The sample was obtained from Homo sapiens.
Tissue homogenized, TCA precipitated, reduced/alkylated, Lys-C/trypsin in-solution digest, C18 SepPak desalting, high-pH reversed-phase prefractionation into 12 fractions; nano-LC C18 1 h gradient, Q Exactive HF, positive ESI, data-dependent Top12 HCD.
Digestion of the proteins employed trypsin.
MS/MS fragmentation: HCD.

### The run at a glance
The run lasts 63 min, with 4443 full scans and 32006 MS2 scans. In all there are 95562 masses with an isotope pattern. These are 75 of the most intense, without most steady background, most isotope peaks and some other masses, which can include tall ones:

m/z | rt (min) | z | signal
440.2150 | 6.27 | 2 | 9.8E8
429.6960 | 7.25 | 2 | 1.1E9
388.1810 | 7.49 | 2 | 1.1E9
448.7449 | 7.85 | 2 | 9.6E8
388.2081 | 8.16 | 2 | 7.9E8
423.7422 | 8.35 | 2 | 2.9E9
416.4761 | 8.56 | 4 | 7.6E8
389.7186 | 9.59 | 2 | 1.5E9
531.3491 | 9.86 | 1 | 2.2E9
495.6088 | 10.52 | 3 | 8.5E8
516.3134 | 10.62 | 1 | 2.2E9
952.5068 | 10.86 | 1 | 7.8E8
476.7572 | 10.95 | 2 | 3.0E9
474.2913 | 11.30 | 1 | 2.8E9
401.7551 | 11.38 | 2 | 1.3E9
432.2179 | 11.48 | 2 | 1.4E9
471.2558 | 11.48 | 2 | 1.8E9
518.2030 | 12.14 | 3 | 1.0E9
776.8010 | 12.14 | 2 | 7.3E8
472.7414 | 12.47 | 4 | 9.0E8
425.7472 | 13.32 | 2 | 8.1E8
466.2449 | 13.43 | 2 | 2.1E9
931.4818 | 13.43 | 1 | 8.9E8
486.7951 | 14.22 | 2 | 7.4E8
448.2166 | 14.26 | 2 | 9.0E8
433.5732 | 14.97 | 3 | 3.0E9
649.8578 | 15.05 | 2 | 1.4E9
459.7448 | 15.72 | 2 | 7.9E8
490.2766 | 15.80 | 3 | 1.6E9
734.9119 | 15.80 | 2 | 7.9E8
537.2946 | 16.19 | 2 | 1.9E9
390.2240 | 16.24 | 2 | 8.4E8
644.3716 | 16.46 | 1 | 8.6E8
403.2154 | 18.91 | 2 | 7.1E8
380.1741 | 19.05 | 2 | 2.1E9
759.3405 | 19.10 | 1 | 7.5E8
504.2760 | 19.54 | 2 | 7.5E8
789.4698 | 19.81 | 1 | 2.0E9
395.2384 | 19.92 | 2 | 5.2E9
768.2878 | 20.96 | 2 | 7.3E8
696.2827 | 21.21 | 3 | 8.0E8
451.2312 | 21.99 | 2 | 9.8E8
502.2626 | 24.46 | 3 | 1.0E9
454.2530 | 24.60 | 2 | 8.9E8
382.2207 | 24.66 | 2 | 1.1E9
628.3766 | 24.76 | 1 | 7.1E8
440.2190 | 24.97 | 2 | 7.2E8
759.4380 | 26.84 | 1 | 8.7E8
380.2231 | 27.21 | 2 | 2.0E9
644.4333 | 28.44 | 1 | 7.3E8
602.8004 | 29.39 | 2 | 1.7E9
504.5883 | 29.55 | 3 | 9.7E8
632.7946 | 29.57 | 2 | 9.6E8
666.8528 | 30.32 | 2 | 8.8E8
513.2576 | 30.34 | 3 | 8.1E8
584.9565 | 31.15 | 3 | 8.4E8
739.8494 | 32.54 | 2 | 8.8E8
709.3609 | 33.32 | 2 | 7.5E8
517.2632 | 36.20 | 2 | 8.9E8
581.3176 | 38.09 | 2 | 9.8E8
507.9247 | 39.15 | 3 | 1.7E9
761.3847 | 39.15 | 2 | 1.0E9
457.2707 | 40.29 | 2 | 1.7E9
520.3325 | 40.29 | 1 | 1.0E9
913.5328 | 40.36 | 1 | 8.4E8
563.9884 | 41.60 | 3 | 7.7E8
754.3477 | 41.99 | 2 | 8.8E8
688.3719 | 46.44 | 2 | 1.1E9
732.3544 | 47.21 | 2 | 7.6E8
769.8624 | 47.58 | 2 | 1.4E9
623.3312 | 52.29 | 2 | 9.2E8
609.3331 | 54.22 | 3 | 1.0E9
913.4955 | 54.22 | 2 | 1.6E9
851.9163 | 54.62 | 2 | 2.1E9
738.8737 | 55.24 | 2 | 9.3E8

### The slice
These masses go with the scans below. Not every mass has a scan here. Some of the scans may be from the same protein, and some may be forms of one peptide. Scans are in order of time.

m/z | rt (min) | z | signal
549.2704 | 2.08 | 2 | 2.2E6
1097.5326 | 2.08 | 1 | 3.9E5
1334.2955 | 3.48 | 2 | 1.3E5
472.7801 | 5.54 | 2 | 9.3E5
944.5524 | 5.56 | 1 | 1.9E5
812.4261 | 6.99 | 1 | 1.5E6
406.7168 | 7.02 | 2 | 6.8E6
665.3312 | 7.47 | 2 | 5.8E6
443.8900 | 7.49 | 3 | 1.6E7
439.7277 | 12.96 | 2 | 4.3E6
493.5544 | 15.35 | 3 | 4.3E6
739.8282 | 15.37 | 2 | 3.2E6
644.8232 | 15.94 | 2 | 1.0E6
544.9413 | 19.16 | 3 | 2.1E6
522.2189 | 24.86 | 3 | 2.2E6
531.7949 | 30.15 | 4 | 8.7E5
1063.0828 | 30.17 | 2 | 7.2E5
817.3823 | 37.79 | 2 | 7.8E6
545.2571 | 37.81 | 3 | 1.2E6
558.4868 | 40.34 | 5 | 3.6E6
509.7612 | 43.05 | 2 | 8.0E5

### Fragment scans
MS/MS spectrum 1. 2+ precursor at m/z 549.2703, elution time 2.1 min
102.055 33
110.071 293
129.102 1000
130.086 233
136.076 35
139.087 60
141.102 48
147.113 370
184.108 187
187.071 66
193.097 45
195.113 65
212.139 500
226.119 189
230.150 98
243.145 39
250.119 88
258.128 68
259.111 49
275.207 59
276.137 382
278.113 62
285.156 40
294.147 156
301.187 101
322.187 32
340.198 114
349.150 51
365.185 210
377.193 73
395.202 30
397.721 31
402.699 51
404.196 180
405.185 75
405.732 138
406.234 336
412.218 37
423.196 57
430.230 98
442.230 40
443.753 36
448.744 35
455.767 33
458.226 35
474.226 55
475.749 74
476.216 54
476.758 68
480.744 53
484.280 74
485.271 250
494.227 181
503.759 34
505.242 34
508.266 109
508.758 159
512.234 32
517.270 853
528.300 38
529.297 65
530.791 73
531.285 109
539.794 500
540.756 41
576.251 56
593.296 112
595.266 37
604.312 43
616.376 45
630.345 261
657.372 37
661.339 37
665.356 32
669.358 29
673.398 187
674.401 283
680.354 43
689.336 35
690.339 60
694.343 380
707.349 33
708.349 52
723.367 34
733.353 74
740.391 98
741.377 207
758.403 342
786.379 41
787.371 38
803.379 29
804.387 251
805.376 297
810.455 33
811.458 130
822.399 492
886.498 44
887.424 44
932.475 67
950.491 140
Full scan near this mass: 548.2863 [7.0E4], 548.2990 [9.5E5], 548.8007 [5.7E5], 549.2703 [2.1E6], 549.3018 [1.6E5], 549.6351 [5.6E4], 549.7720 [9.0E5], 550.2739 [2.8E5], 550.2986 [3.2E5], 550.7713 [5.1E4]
Fragment annotation: 147.113 [y1]; 294.147 [y2]; 365.185 [y3]; 494.227 [y4]; 593.296 [y5]; 694.343 [y6]; 822.399 [y7]; 950.491 [y8]; 475.749 [y8++]; 276.137 [b2]; 404.196 [b3]; 505.242 [b4]; 604.312 [b5]; 733.353 [b6]; 804.387 [b7]; 402.699 [b7++]; 476.216 [b8++]; 129.102 [y1-H2O]; 130.086 [y1-NH3]; 230.150 [y2-CH4SO]; 301.187 [y3-CH4SO]; 430.230 [y4-CH4SO]; 529.297 [y5-CH4SO]; 630.345 [y6-CH4SO]; 758.403 [y7-CH4SO]; 805.376 [y7-NH3]; 886.498 [y8-CH4SO]; 443.753 [y8-CH4SO++]; 212.139 [b2-CH4SO]; 258.128 [b2-H2O]; 259.111 [b2-NH3]; 340.198 [b3-CH4SO]; 669.358 [b6-CH4SO]; 740.391 [b7-CH4SO]; 786.379 [b7-H2O]; 787.371 [b7-NH3]; 887.424 [b8-CH4SO]; 517.270 [p-CH4SO++]; 540.756 [p-NH3++]; 458.226 [int. QTVE]; 102.055 [imm(E)]
Ranked matches:
1. M(ox)KQTVEAM(ox)K (99%)

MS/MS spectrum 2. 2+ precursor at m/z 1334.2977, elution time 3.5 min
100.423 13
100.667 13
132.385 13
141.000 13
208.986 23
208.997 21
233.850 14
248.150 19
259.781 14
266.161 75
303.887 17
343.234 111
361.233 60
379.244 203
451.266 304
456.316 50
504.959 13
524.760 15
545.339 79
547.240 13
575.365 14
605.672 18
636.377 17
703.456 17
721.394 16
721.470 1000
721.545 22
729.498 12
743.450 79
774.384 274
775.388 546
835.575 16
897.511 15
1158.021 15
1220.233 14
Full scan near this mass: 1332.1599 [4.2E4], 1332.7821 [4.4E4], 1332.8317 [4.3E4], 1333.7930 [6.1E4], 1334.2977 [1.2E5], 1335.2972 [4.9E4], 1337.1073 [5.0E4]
Fragment annotation: -
Ranked matches: no peptide assigned

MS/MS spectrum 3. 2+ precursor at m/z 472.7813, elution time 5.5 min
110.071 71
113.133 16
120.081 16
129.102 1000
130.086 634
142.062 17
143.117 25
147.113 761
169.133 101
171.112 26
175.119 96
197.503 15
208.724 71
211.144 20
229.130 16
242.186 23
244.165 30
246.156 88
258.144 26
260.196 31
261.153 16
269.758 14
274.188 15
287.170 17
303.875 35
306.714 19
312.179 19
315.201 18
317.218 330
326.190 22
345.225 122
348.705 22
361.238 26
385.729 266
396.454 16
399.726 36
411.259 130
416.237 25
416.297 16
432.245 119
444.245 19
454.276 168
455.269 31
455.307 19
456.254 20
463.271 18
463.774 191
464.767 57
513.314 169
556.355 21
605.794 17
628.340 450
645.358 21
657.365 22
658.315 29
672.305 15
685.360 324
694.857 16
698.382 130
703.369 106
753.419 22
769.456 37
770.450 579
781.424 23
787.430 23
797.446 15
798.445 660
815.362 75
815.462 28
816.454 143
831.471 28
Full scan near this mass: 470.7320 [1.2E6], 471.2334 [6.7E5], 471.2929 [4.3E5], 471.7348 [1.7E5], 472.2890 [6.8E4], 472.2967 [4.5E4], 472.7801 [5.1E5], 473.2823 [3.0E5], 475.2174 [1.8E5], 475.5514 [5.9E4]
Fragment annotation: 147.113 [y1]; 260.196 [y2]; 317.218 [y3]; 432.245 [y4]; 703.369 [y6]; 831.471 [y7]; 416.237 [y7++]; 242.186 [b2]; 513.314 [b4]; 628.340 [b5]; 685.360 [b6]; 798.445 [b7]; 399.726 [b7++]; 129.102 [y1-H2O]; 130.086 [y1-NH3]; 781.424 [b7-NH3]; 657.365 [a6]; 770.450 [a7]; 463.774 [p-H2O++]; 143.117 [int. GL-CO]; 171.112 [int. GL]
Ranked matches:
1. LKRDDGLK (99%)

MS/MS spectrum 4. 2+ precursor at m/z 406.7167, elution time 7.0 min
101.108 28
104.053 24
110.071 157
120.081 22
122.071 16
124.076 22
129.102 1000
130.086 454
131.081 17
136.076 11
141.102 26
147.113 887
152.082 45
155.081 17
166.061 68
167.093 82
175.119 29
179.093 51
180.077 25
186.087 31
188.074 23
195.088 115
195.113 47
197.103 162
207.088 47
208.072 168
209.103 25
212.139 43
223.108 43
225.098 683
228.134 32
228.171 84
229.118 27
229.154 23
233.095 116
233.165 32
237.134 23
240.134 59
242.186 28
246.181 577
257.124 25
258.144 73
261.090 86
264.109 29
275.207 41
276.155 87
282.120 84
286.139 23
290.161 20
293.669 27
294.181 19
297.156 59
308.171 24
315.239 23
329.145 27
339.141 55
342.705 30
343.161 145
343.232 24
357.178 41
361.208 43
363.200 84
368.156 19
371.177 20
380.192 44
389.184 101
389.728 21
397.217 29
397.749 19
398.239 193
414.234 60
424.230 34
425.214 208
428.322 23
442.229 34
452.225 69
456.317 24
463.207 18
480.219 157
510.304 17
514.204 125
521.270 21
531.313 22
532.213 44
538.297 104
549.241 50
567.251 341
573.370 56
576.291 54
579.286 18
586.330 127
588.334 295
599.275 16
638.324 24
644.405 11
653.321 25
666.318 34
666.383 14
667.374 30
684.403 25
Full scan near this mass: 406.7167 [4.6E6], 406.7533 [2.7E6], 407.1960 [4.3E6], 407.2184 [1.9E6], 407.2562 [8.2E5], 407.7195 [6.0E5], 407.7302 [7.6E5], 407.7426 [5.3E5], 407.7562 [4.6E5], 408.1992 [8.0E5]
Fragment annotation: 147.113 [y1]; 246.181 [y2]; 361.208 [y3]; 531.313 [y5]; 588.334 [y6]; 363.200 [y7++]; 225.098 [b2]; 282.120 [b3]; 339.141 [b4]; 452.225 [b5]; 567.251 [b6]; 666.318 [b7]; 129.102 [y1-H2O]; 130.086 [y1-NH3]; 228.171 [y2-H2O]; 229.154 [y2-NH3]; 207.088 [b2-H2O]; 264.109 [b3-H2O]; 549.241 [b6-H2O]; 197.103 [a2]; 424.230 [a5]; 638.324 [a7]; 167.093 [int. HG-CO]; 195.088 [int. HG]; 228.134 [int. GGI]; 229.118 [int. ID]; 286.139 [int. GID]; 343.161 [int. GGID]; 101.108 [imm(K)]; 110.071 [imm(H)]
Ranked matches:
1. SHGGIDVK (99%)

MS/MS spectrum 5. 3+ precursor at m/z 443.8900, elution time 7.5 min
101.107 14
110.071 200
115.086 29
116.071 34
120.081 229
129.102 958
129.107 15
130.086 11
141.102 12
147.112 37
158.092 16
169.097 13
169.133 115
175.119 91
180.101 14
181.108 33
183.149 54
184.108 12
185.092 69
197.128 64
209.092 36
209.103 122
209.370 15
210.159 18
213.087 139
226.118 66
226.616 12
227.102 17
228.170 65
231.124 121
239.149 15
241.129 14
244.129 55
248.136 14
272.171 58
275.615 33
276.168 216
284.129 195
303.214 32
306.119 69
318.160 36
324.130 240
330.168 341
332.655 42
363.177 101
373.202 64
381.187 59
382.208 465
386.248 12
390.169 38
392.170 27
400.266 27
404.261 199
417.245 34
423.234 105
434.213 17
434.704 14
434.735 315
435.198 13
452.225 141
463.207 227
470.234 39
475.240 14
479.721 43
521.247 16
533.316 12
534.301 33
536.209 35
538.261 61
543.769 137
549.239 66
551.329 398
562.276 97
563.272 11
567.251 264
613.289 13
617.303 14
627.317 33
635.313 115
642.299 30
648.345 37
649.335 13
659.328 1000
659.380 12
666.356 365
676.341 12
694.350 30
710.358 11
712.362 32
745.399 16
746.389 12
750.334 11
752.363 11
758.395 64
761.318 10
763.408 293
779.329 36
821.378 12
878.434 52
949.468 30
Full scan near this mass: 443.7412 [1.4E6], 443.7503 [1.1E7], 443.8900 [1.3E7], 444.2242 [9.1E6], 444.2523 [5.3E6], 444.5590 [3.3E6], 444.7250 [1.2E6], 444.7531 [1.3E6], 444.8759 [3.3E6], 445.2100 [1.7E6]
Fragment annotation: 147.112 [y1]; 303.214 [y2]; 404.261 [y3]; 551.329 [y4]; 276.168 [y4++]; 666.356 [y5]; 763.408 [y6]; 382.208 [y6++]; 878.434 [y7]; 949.468 [y8]; 475.240 [y8++]; 543.769 [y9++]; 244.129 [b2]; 381.187 [b3]; 452.225 [b4]; 226.616 [b4++]; 567.251 [b5]; 284.129 [b5++]; 332.655 [b6++]; 779.329 [b7]; 390.169 [b7++]; 129.102 [y1-H2O]; 130.086 [y1-NH3]; 386.248 [y3-H2O]; 533.316 [y4-H2O]; 534.301 [y4-NH3]; 648.345 [y5-H2O]; 649.335 [y5-NH3]; 745.399 [y6-H2O]; 746.389 [y6-NH3]; 373.202 [y6-H2O++]; 226.118 [b2-H2O]; 227.102 [b2-NH3]; 363.177 [b3-H2O]; 434.213 [b4-H2O]; 435.198 [b4-NH3]; 549.239 [b5-H2O]; 275.615 [b5-NH3++]; 761.318 [b7-H2O]; 181.108 [int. HA-CO]; 185.092 [int. DP-CO]; 209.103 [int. HA]; 213.087 [int. DP]; 324.130 [int. HAD]; 617.303 [int. PDFTR]; 101.107 [imm(K)]; 110.071 [imm(H)]; 120.081 [imm(F)]
Ranked matches:
1. DKHADPDFTRK (99%)
Probable co-eluting peptide: KVPVAGC(cam)R, 2+, precursor 443.75. Ions: 175.119 [y1]; 228.170 [b2]; 392.170 [y3]; 463.207 [y4]; 562.276 [y5]; 659.328 [y6]; 758.395 [y7]

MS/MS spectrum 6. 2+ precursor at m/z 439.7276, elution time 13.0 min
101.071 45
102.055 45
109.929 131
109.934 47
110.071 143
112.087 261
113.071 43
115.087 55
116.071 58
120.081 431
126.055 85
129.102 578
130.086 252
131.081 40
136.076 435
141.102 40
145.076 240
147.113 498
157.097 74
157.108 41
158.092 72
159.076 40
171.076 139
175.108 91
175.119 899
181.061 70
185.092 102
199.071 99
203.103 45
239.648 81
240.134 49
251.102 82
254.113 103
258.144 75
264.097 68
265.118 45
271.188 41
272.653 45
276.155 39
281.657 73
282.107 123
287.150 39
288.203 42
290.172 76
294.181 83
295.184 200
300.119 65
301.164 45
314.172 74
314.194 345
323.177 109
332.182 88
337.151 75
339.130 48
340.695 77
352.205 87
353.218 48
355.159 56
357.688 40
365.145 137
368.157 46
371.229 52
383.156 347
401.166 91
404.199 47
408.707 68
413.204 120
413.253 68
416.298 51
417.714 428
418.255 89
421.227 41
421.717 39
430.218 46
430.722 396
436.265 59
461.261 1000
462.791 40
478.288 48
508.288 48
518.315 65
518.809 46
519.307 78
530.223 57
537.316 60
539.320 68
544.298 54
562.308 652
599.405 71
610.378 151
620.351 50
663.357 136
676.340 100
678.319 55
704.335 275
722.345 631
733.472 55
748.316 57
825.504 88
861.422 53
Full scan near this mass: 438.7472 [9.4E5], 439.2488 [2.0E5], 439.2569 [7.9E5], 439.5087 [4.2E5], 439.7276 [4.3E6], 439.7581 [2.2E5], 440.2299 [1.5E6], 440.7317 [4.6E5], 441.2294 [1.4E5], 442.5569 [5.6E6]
Fragment annotation: 175.119 [y1]; 478.288 [y3]; 290.172 [y4++]; 340.695 [y5++]; 199.071 [b2]; 300.119 [b3]; 401.166 [b4]; 704.335 [b6]; 157.108 [y1-H2O]; 158.092 [y1-NH3]; 314.194 [y2-NH3]; 461.261 [y3-NH3]; 562.308 [y4-NH3]; 281.657 [y4-NH3++]; 663.357 [y5-NH3]; 332.182 [y5-NH3++]; 181.061 [b2-H2O]; 282.107 [b3-H2O]; 383.156 [b4-H2O]; 530.223 [b5-H2O]; 171.076 [a2]; 676.340 [a6]; 430.722 [p-H2O++]; 175.108 [int. TT-CO]; 185.092 [int. TT-H2O]; 203.103 [int. TT]; 101.071 [imm(Q)]; 112.087 [imm(R-NH3)]; 120.081 [imm(F)]
Ranked matches:
1. (pyro)-QSTTFRR (95%)

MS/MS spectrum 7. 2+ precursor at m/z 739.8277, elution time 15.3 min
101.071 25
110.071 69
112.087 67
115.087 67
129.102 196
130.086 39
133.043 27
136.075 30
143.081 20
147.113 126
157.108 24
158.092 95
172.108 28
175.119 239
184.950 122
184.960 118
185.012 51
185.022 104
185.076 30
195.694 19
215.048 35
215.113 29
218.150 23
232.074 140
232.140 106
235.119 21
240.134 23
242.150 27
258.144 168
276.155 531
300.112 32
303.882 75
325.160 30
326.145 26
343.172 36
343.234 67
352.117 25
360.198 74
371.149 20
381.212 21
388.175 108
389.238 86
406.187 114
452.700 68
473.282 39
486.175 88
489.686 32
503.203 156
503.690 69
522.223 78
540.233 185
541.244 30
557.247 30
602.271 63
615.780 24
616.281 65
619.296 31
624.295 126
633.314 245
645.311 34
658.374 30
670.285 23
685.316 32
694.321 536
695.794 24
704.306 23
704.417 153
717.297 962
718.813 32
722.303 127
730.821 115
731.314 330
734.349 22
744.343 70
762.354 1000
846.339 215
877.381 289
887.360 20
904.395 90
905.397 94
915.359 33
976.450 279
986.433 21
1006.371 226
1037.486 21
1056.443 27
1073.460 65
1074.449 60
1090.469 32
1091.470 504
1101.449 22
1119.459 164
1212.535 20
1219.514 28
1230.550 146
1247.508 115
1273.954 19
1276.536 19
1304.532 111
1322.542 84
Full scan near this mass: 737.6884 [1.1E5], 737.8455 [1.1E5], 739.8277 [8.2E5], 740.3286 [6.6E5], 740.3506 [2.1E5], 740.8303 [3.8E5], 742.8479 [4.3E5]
Fragment annotation: 175.119 [y1]; 232.140 [y2]; 360.198 [y3]; 473.282 [y4]; 633.314 [y5]; 762.354 [y6]; 877.381 [y7]; 976.450 [y8]; 1091.470 [y9]; 624.295 [y10++]; 704.306 [y11++]; 232.074 [b2]; 388.175 [b3]; 503.203 [b4]; 602.271 [b5]; 717.297 [b6]; 846.339 [b7]; 1006.371 [b8]; 503.690 [b8++]; 1119.459 [b9]; 1247.508 [b10]; 1304.532 [b11]; 157.108 [y1-H2O]; 158.092 [y1-NH3]; 215.113 [y2-NH3]; 343.172 [y3-NH3]; 616.281 [y5-NH3]; 744.343 [y6-H2O]; 1073.460 [y9-H2O]; 1074.449 [y9-NH3]; 1230.550 [y10-NH3]; 615.780 [y10-NH3++]; 695.794 [y11-NH3++]; 371.149 [b3-NH3]; 486.175 [b4-NH3]; 1101.449 [b9-H2O]; 1219.514 [a10]; 1276.536 [a11]; 730.821 [p-H2O++]; 731.314 [p-NH3++]; 242.150 [int. LQ]; 101.071 [imm(Q)]; 112.087 [imm(R-NH3)]; 133.043 [imm(C(cam))]
Ranked matches:
1. AC(cam)RDVDEC(cam)LQGR (99%)

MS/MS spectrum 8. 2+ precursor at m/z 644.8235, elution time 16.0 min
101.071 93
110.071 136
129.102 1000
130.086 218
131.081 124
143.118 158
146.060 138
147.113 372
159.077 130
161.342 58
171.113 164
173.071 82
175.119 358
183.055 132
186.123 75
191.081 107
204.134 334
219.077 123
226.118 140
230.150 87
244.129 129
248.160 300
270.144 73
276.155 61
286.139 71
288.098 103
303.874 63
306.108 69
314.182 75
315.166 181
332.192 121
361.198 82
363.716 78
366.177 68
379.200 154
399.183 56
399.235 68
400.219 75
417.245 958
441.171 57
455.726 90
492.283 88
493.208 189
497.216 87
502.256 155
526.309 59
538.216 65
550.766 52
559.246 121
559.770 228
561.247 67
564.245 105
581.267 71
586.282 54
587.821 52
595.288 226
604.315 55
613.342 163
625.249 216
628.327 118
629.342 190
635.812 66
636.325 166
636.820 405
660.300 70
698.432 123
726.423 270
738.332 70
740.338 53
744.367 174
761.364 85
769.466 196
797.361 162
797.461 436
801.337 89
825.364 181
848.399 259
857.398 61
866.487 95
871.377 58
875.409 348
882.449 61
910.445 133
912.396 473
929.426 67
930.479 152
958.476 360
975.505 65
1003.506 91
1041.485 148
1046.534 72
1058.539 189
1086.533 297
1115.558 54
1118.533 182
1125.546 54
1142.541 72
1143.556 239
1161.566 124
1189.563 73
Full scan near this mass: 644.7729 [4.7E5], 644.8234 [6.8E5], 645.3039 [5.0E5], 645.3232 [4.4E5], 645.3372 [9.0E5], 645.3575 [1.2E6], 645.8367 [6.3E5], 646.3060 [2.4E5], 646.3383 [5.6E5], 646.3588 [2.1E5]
Fragment annotation: 147.113 [y1]; 248.160 [y2]; 379.200 [y3]; 492.283 [y4]; 629.342 [y5]; 744.367 [y6]; 875.409 [y7]; 1003.506 [y8]; 502.256 [y8++]; 1118.533 [y9]; 559.770 [y9++]; 1189.563 [y10]; 595.288 [y10++]; 171.113 [b2]; 286.139 [b3]; 660.300 [b6]; 797.361 [b7]; 399.183 [b7++]; 910.445 [b8]; 455.726 [b8++]; 1041.485 [b9]; 1142.541 [b10]; 129.102 [y1-H2O]; 130.086 [y1-NH3]; 230.150 [y2-H2O]; 857.398 [y7-H2O]; 550.766 [y9-H2O++]; 586.282 [y10-H2O++]; 143.118 [a2]; 882.449 [a8]; 635.812 [p-H2O++]; 315.166 [int. ADK]; 366.177 [int. DHL]; 497.216 [int. MDHL]; 110.071 [imm(H)]
Ranked matches:
1. VADKMDHLMTK (99%)

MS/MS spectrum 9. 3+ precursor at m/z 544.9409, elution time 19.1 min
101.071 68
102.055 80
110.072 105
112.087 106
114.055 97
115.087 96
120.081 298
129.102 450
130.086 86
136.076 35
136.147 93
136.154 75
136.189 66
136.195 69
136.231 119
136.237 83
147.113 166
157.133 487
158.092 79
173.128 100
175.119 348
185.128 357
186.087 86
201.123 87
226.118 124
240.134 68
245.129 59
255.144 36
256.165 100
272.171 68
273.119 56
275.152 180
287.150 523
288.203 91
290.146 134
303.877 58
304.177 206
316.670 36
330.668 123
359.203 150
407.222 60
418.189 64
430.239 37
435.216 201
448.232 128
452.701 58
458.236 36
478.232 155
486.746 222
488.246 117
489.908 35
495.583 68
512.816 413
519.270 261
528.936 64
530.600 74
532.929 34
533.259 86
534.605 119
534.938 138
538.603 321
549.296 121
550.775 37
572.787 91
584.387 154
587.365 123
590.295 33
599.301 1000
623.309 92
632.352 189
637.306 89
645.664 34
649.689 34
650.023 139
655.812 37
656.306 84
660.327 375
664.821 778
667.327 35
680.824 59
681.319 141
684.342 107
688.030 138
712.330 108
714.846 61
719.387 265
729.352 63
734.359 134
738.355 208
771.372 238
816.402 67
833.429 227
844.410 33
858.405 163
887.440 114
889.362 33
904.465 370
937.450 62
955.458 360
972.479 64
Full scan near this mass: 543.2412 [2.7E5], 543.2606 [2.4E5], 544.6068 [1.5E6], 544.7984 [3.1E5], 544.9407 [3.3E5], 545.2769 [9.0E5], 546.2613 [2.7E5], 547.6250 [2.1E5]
Fragment annotation: 175.119 [y1]; 272.171 [y2]; 359.203 [y3]; 488.246 [y4]; 972.479 [y9]; 486.746 [y9++]; 550.775 [y10++]; 599.301 [y11++]; 664.821 [y12++]; 495.583 [y13+++]; 304.177 [b2]; 435.216 [b3]; 660.327 [b5]; 330.668 [b5++]; 844.410 [b7]; 572.787 [b10++]; 637.306 [b11++]; 680.824 [b12++]; 729.352 [b13++]; 158.092 [y1-NH3]; 255.144 [y2-NH3]; 684.342 [y6-NH3]; 771.372 [y7-NH3]; 858.405 [y8-NH3]; 955.458 [y9-NH3]; 478.232 [y9-NH3++]; 590.295 [y11-H2O++]; 655.812 [y12-H2O++]; 656.306 [y12-NH3++]; 734.359 [y13-NH3++]; 287.150 [b2-NH3]; 418.189 [b3-NH3]; 407.222 [a3]; 538.603 [p-H2O+++]; 816.402 [p++]; 226.118 [int. PQ]; 101.071 [imm(Q)]; 102.055 [imm(E)]; 112.087 [imm(R-NH3)]; 120.081 [imm(F)]
Ranked matches:
1. FRMPQPSSGRESPR selected as M+1 (99%)

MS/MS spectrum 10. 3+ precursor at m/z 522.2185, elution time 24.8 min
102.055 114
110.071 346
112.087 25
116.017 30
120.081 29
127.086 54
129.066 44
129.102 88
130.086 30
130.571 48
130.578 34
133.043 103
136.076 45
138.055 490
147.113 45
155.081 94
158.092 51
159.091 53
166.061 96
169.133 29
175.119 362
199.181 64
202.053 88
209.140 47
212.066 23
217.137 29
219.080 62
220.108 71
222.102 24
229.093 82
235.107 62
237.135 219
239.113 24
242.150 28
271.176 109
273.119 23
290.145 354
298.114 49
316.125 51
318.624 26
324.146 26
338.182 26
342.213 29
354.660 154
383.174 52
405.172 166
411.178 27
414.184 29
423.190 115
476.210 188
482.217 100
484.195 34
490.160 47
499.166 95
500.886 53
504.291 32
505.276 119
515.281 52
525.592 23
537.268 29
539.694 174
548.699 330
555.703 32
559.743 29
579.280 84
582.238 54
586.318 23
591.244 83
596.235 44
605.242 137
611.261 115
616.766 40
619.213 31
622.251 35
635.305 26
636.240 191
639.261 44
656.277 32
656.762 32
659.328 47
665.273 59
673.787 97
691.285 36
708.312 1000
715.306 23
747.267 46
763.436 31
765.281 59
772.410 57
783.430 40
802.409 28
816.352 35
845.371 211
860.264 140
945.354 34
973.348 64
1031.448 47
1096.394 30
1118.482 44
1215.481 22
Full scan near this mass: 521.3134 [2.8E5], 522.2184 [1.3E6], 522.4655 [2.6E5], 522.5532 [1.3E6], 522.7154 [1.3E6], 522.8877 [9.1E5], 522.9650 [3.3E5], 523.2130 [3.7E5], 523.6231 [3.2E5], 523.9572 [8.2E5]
Fragment annotation: 175.119 [y1]; 482.217 [y3]; 611.261 [y4]; 708.312 [y5]; 354.660 [y5++]; 845.371 [y6]; 423.190 [y6++]; 1031.448 [y7]; 1118.482 [y8]; 559.743 [y8++]; 616.766 [y9++]; 673.787 [y10++]; 219.080 [b2]; 158.092 [y1-NH3]; 691.285 [y5-NH3]; 414.184 [y6-H2O++]; 665.273 [y10-NH3++]; 155.081 [b2-CH4SO]; 656.277 [b6-CH4SO]; 500.886 [p-CH4SO+++]; 298.114 [int. NNS-H2O]; 316.125 [int. NNS]; 411.178 [int. SWH]; 102.055 [imm(E)]; 110.071 [imm(H)]; 112.087 [imm(R-NH3)]; 120.081 [imm(F)]; 133.043 [imm(C(cam))]; 159.091 [imm(W)]
Ranked matches:
1. AM(ox)NNSWHPEC(cam)FR (99%)
Probable co-eluting peptide: VHTEC(cam)C(cam)HGDLLEC(cam)ADDR, 4+, precursor 522.47. Ions: 237.135 [b2]; 290.145 [y2]; 338.182 [b3]; 405.172 [y3]; 476.210 [y4]; 636.240 [y5]; 765.281 [y6]; 1096.394 [b9]

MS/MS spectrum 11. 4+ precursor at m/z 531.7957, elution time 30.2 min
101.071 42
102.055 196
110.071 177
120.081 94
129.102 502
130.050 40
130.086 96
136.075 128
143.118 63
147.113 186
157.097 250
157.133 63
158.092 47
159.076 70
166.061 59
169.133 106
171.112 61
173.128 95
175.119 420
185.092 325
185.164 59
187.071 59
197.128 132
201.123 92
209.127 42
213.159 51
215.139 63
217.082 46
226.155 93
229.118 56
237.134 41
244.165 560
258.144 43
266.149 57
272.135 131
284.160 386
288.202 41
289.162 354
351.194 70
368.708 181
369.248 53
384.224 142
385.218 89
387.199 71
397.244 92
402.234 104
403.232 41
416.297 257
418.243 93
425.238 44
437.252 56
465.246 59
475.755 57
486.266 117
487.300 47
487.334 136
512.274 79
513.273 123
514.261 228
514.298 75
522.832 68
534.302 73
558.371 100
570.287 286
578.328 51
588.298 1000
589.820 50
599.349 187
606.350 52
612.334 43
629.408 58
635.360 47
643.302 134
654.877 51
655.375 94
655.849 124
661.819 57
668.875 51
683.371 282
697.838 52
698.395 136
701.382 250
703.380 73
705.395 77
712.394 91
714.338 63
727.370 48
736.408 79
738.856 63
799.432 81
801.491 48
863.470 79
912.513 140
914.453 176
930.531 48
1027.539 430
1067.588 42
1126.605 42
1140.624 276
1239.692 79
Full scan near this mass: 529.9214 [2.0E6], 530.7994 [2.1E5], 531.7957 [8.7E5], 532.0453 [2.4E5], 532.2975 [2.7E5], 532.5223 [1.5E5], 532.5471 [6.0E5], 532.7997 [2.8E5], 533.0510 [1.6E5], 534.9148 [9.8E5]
Fragment annotation: 147.113 [y1]; 244.165 [y2]; 402.234 [y4]; 588.298 [y6]; 701.382 [y7]; 351.194 [y7++]; 185.092 [b2]; 284.160 [b3]; 397.244 [b4]; 512.274 [b5]; 655.849 [b13++]; 712.394 [b14++]; 129.102 [y1-H2O]; 130.086 [y1-NH3]; 226.155 [y2-H2O]; 384.224 [y4-H2O]; 570.287 [y6-H2O]; 683.371 [y7-H2O]; 266.149 [b3-H2O]; 589.820 [b11-H2O++]; 703.380 [b14-H2O++]; 157.097 [a2]; 369.248 [a4]; 425.238 [int. PVLD]; 102.055 [imm(E)]
Ranked matches:
1. SPVLDTKPKETGGILGEGTPK (99%)

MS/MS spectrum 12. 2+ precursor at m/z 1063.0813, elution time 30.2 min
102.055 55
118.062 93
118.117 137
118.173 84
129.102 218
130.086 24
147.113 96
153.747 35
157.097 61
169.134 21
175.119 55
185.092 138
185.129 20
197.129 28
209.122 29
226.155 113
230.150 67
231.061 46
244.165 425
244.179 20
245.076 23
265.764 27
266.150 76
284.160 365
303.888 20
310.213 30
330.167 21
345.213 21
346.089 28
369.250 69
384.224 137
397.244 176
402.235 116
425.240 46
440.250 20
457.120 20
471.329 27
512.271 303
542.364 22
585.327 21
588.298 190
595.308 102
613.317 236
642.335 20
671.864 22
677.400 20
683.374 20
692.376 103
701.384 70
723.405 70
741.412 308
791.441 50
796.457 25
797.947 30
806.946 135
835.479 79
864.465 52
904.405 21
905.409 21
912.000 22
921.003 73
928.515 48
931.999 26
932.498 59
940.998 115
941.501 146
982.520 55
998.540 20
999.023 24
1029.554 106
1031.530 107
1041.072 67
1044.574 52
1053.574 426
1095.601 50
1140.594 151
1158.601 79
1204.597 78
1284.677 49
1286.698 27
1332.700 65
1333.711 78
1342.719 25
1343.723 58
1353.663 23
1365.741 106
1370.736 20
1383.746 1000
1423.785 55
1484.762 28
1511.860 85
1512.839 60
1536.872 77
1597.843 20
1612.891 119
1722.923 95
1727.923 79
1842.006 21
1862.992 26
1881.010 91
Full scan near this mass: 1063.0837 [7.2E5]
Fragment annotation: 147.113 [y1]; 244.165 [y2]; 345.213 [y3]; 402.235 [y4]; 588.298 [y6]; 701.384 [y7]; 928.515 [y10]; 1029.554 [y11]; 1158.601 [y12]; 1286.698 [y13]; 1383.746 [y14]; 692.376 [y14++]; 1612.891 [y16]; 806.946 [y16++]; 1727.923 [y17]; 864.465 [y17++]; 921.003 [y18++]; 185.092 [b2]; 284.160 [b3]; 397.244 [b4]; 512.271 [b5]; 613.317 [b6]; 741.412 [b7]; 1095.601 [b10]; 1423.785 [b14]; 1536.872 [b15]; 1722.923 [b17]; 1881.010 [b19]; 940.998 [b19++]; 129.102 [y1-H2O]; 130.086 [y1-NH3]; 226.155 [y2-H2O]; 384.224 [y4-H2O]; 683.374 [y7-H2O]; 796.457 [y8-H2O]; 1140.594 [y12-H2O]; 1365.741 [y14-H2O]; 797.947 [y16-H2O++]; 912.000 [y18-H2O++]; 266.150 [b3-H2O]; 595.308 [b6-H2O]; 723.405 [b7-H2O]; 1862.992 [b19-H2O]; 931.999 [b19-H2O++]; 157.097 [a2]; 369.250 [a4]; 585.327 [a6]; 1053.574 [p-H2O++]; 169.134 [int. PV-CO]; 197.129 [int. PV]; 230.150 [int. TK]; 310.213 [int. PVL]; 330.167 [int. LDT]; 425.240 [int. PVLD]; 102.055 [imm(E)]; 932.498 [b19-H2O++ 13C]; 941.501 [b19++ 13C]
Ranked matches:
1. SPVLDTKPKETGGILGEGTPK selected as M+1 (99%)

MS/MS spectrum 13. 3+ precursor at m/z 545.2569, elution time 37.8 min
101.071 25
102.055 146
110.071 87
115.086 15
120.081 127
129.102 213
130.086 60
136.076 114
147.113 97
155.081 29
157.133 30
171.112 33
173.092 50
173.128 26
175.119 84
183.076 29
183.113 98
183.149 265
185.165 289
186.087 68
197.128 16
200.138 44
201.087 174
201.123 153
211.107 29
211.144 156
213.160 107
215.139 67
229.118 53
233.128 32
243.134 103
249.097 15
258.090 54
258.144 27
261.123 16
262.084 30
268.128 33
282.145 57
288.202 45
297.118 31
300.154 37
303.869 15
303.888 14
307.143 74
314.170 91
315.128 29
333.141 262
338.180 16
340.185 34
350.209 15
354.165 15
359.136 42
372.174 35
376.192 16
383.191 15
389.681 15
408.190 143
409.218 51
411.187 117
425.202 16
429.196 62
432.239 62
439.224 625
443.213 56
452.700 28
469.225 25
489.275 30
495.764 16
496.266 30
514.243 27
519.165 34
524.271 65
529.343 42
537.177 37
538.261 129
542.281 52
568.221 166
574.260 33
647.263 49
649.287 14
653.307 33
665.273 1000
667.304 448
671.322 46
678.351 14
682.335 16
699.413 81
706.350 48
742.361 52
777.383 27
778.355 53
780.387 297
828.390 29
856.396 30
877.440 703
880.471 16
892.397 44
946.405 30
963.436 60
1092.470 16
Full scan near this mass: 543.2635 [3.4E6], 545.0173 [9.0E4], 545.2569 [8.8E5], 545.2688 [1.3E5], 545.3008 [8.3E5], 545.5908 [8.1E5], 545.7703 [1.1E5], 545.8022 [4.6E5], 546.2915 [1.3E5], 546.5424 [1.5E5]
Fragment annotation: 147.113 [y1]; 307.143 [y2]; 408.190 [y3]; 568.221 [y4]; 665.273 [y5]; 333.141 [y5++]; 778.355 [y6]; 389.681 [y6++]; 892.397 [y7]; 963.436 [y8]; 1092.470 [y9]; 229.118 [b2]; 300.154 [b3]; 429.196 [b4]; 542.281 [b5]; 671.322 [b6]; 742.361 [b7]; 856.396 [b8]; 129.102 [y1-H2O]; 130.086 [y1-NH3]; 647.263 [y5-H2O]; 946.405 [y8-NH3]; 211.107 [b2-H2O]; 282.145 [b3-H2O]; 411.187 [b4-H2O]; 524.271 [b5-H2O]; 653.307 [b6-H2O]; 102.055 [a1]; 201.123 [a2]; 297.118 [int. EAN-H2O]; 314.170 [int. AEL]; 315.128 [int. EAN]; 354.165 [int. ELE-H2O]; 359.136 [int. PC(cam)T]; 372.174 [int. ELE]; 443.213 [int. AELE]; 519.165 [int. PC(cam)TC(cam)]
Ranked matches:
1. EVAELEANLPC(cam)TC(cam)K (99%)

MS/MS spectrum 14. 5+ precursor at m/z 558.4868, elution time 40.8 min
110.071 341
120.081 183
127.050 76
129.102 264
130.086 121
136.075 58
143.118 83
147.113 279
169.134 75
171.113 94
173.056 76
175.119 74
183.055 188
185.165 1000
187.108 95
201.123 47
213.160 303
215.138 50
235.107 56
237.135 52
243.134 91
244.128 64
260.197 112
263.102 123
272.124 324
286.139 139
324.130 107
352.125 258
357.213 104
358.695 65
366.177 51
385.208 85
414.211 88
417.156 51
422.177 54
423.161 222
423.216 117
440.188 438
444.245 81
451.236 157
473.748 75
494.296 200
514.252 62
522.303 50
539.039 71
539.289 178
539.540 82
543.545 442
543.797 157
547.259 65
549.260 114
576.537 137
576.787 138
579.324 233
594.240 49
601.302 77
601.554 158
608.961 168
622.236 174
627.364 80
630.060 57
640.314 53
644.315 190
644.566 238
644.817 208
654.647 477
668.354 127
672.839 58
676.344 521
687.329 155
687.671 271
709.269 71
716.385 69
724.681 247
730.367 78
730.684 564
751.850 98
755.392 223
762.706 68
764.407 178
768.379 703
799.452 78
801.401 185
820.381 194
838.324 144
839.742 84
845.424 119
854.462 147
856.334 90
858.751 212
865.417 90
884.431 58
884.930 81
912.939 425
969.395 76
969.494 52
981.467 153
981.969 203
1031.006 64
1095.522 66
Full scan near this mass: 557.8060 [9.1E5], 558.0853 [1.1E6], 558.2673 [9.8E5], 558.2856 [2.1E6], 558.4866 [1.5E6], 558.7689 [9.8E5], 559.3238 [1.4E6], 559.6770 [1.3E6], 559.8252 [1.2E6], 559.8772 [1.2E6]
Fragment annotation: -
Ranked matches: not identified

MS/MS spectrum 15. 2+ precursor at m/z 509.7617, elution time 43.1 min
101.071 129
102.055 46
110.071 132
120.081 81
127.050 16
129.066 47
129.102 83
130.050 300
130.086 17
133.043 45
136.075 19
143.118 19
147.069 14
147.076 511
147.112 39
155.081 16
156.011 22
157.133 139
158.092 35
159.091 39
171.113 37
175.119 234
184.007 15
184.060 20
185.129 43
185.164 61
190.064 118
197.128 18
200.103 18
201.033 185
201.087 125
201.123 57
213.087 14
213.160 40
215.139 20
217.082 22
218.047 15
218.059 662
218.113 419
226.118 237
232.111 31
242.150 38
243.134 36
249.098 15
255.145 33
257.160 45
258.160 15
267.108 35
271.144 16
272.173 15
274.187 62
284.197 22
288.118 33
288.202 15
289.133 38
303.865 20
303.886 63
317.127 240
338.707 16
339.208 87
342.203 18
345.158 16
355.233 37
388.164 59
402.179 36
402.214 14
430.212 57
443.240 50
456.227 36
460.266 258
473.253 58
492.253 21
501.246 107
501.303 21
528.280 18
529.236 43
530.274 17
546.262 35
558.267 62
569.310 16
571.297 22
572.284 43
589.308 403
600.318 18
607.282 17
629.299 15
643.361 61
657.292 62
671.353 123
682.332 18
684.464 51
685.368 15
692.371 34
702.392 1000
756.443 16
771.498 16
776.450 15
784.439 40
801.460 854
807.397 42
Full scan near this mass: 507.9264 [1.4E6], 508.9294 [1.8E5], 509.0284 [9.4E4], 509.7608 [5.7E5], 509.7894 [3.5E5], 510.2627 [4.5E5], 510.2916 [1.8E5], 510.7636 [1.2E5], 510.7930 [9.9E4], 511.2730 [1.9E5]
Fragment annotation: 175.119 [y1]; 274.187 [y2]; 460.266 [y3]; 589.308 [y4]; 702.392 [y5]; 801.460 [y6]; 218.059 [b2]; 317.127 [b3]; 430.212 [b4]; 158.092 [y1-NH3]; 257.160 [y2-NH3]; 443.240 [y3-NH3]; 571.297 [y4-H2O]; 572.284 [y4-NH3]; 685.368 [y5-NH3]; 784.439 [y6-NH3]; 190.064 [a2]; 289.133 [a3]; 402.214 [a4]; 501.246 [p-NH3++]; 185.164 [int. VL-CO]; 213.160 [int. VL]; 215.139 [int. LE-CO]; 243.134 [int. LE]; 342.203 [int. VLE]; 528.280 [int. VLEW]; 102.055 [imm(E)]; 133.043 [imm(C(cam))]; 159.091 [imm(W)]
Ranked matches:
1. GC(cam)VLEWVR (99%)

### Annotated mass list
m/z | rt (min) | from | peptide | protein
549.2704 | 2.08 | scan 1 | M(ox)KQTVEAM(ox)K | ITIH2
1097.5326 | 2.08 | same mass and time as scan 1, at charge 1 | M(ox)KQTVEAM(ox)K | ITIH2
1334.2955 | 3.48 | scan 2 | no label | -
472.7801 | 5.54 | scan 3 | LKRDDGLK | UBE2F
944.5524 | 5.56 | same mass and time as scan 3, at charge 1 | LKRDDGLK | UBE2F
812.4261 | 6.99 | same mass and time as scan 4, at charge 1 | SHGGIDVK | PLBD2
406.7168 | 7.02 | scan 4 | SHGGIDVK | PLBD2
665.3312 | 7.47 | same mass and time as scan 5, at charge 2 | DKHADPDFTRK | ITIH2
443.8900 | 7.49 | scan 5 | DKHADPDFTRK | ITIH2
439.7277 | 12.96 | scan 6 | (pyro)-QSTTFRR | EIF4G2
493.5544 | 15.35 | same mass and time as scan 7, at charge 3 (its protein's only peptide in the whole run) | AC(cam)RDVDEC(cam)LQGR | GAS6 (rests on one peptide)
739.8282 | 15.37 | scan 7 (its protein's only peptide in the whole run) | AC(cam)RDVDEC(cam)LQGR | GAS6 (rests on one peptide)
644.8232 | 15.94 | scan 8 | VADKMDHLMTK | FKBP15
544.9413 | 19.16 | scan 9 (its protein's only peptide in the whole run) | FRMPQPSSGRESPR selected as M+1 | NDUFV3 (or a close relative) (rests on one peptide)
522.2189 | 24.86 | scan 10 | AM(ox)NNSWHPEC(cam)FR | LIMS1 (or a close relative)
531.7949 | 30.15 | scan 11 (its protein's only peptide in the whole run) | SPVLDTKPKETGGILGEGTPK | CLCC1 (rests on one peptide)
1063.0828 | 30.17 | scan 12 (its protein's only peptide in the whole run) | SPVLDTKPKETGGILGEGTPK selected as M+1 | CLCC1 (rests on one peptide)
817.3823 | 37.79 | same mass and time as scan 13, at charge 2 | EVAELEANLPC(cam)TC(cam)K | UBE2F
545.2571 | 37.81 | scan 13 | EVAELEANLPC(cam)TC(cam)K | UBE2F
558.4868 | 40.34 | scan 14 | no label | -
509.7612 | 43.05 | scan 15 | GC(cam)VLEWVR | PLBD2

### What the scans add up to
- Scans 1 and 5: 2 peptides of Inter-alpha-trypsin inhibitor heavy chain H2 (ITIH2, P19823). These scans cover residues 326-334 and 572-582 of its 946 residues.
- Scans 3 and 13: 2 peptides of NEDD8-conjugating enzyme UBE2F (UBE2F, Q969M7). These scans cover residues 8-15 and 40-53 of its 185 residues.
- Scans 4 and 15: 2 peptides of Putative phospholipase B-like 2 (PLBD2, Q8NHP8). These scans cover residues 341-348 and 527-534 of its 589 residues.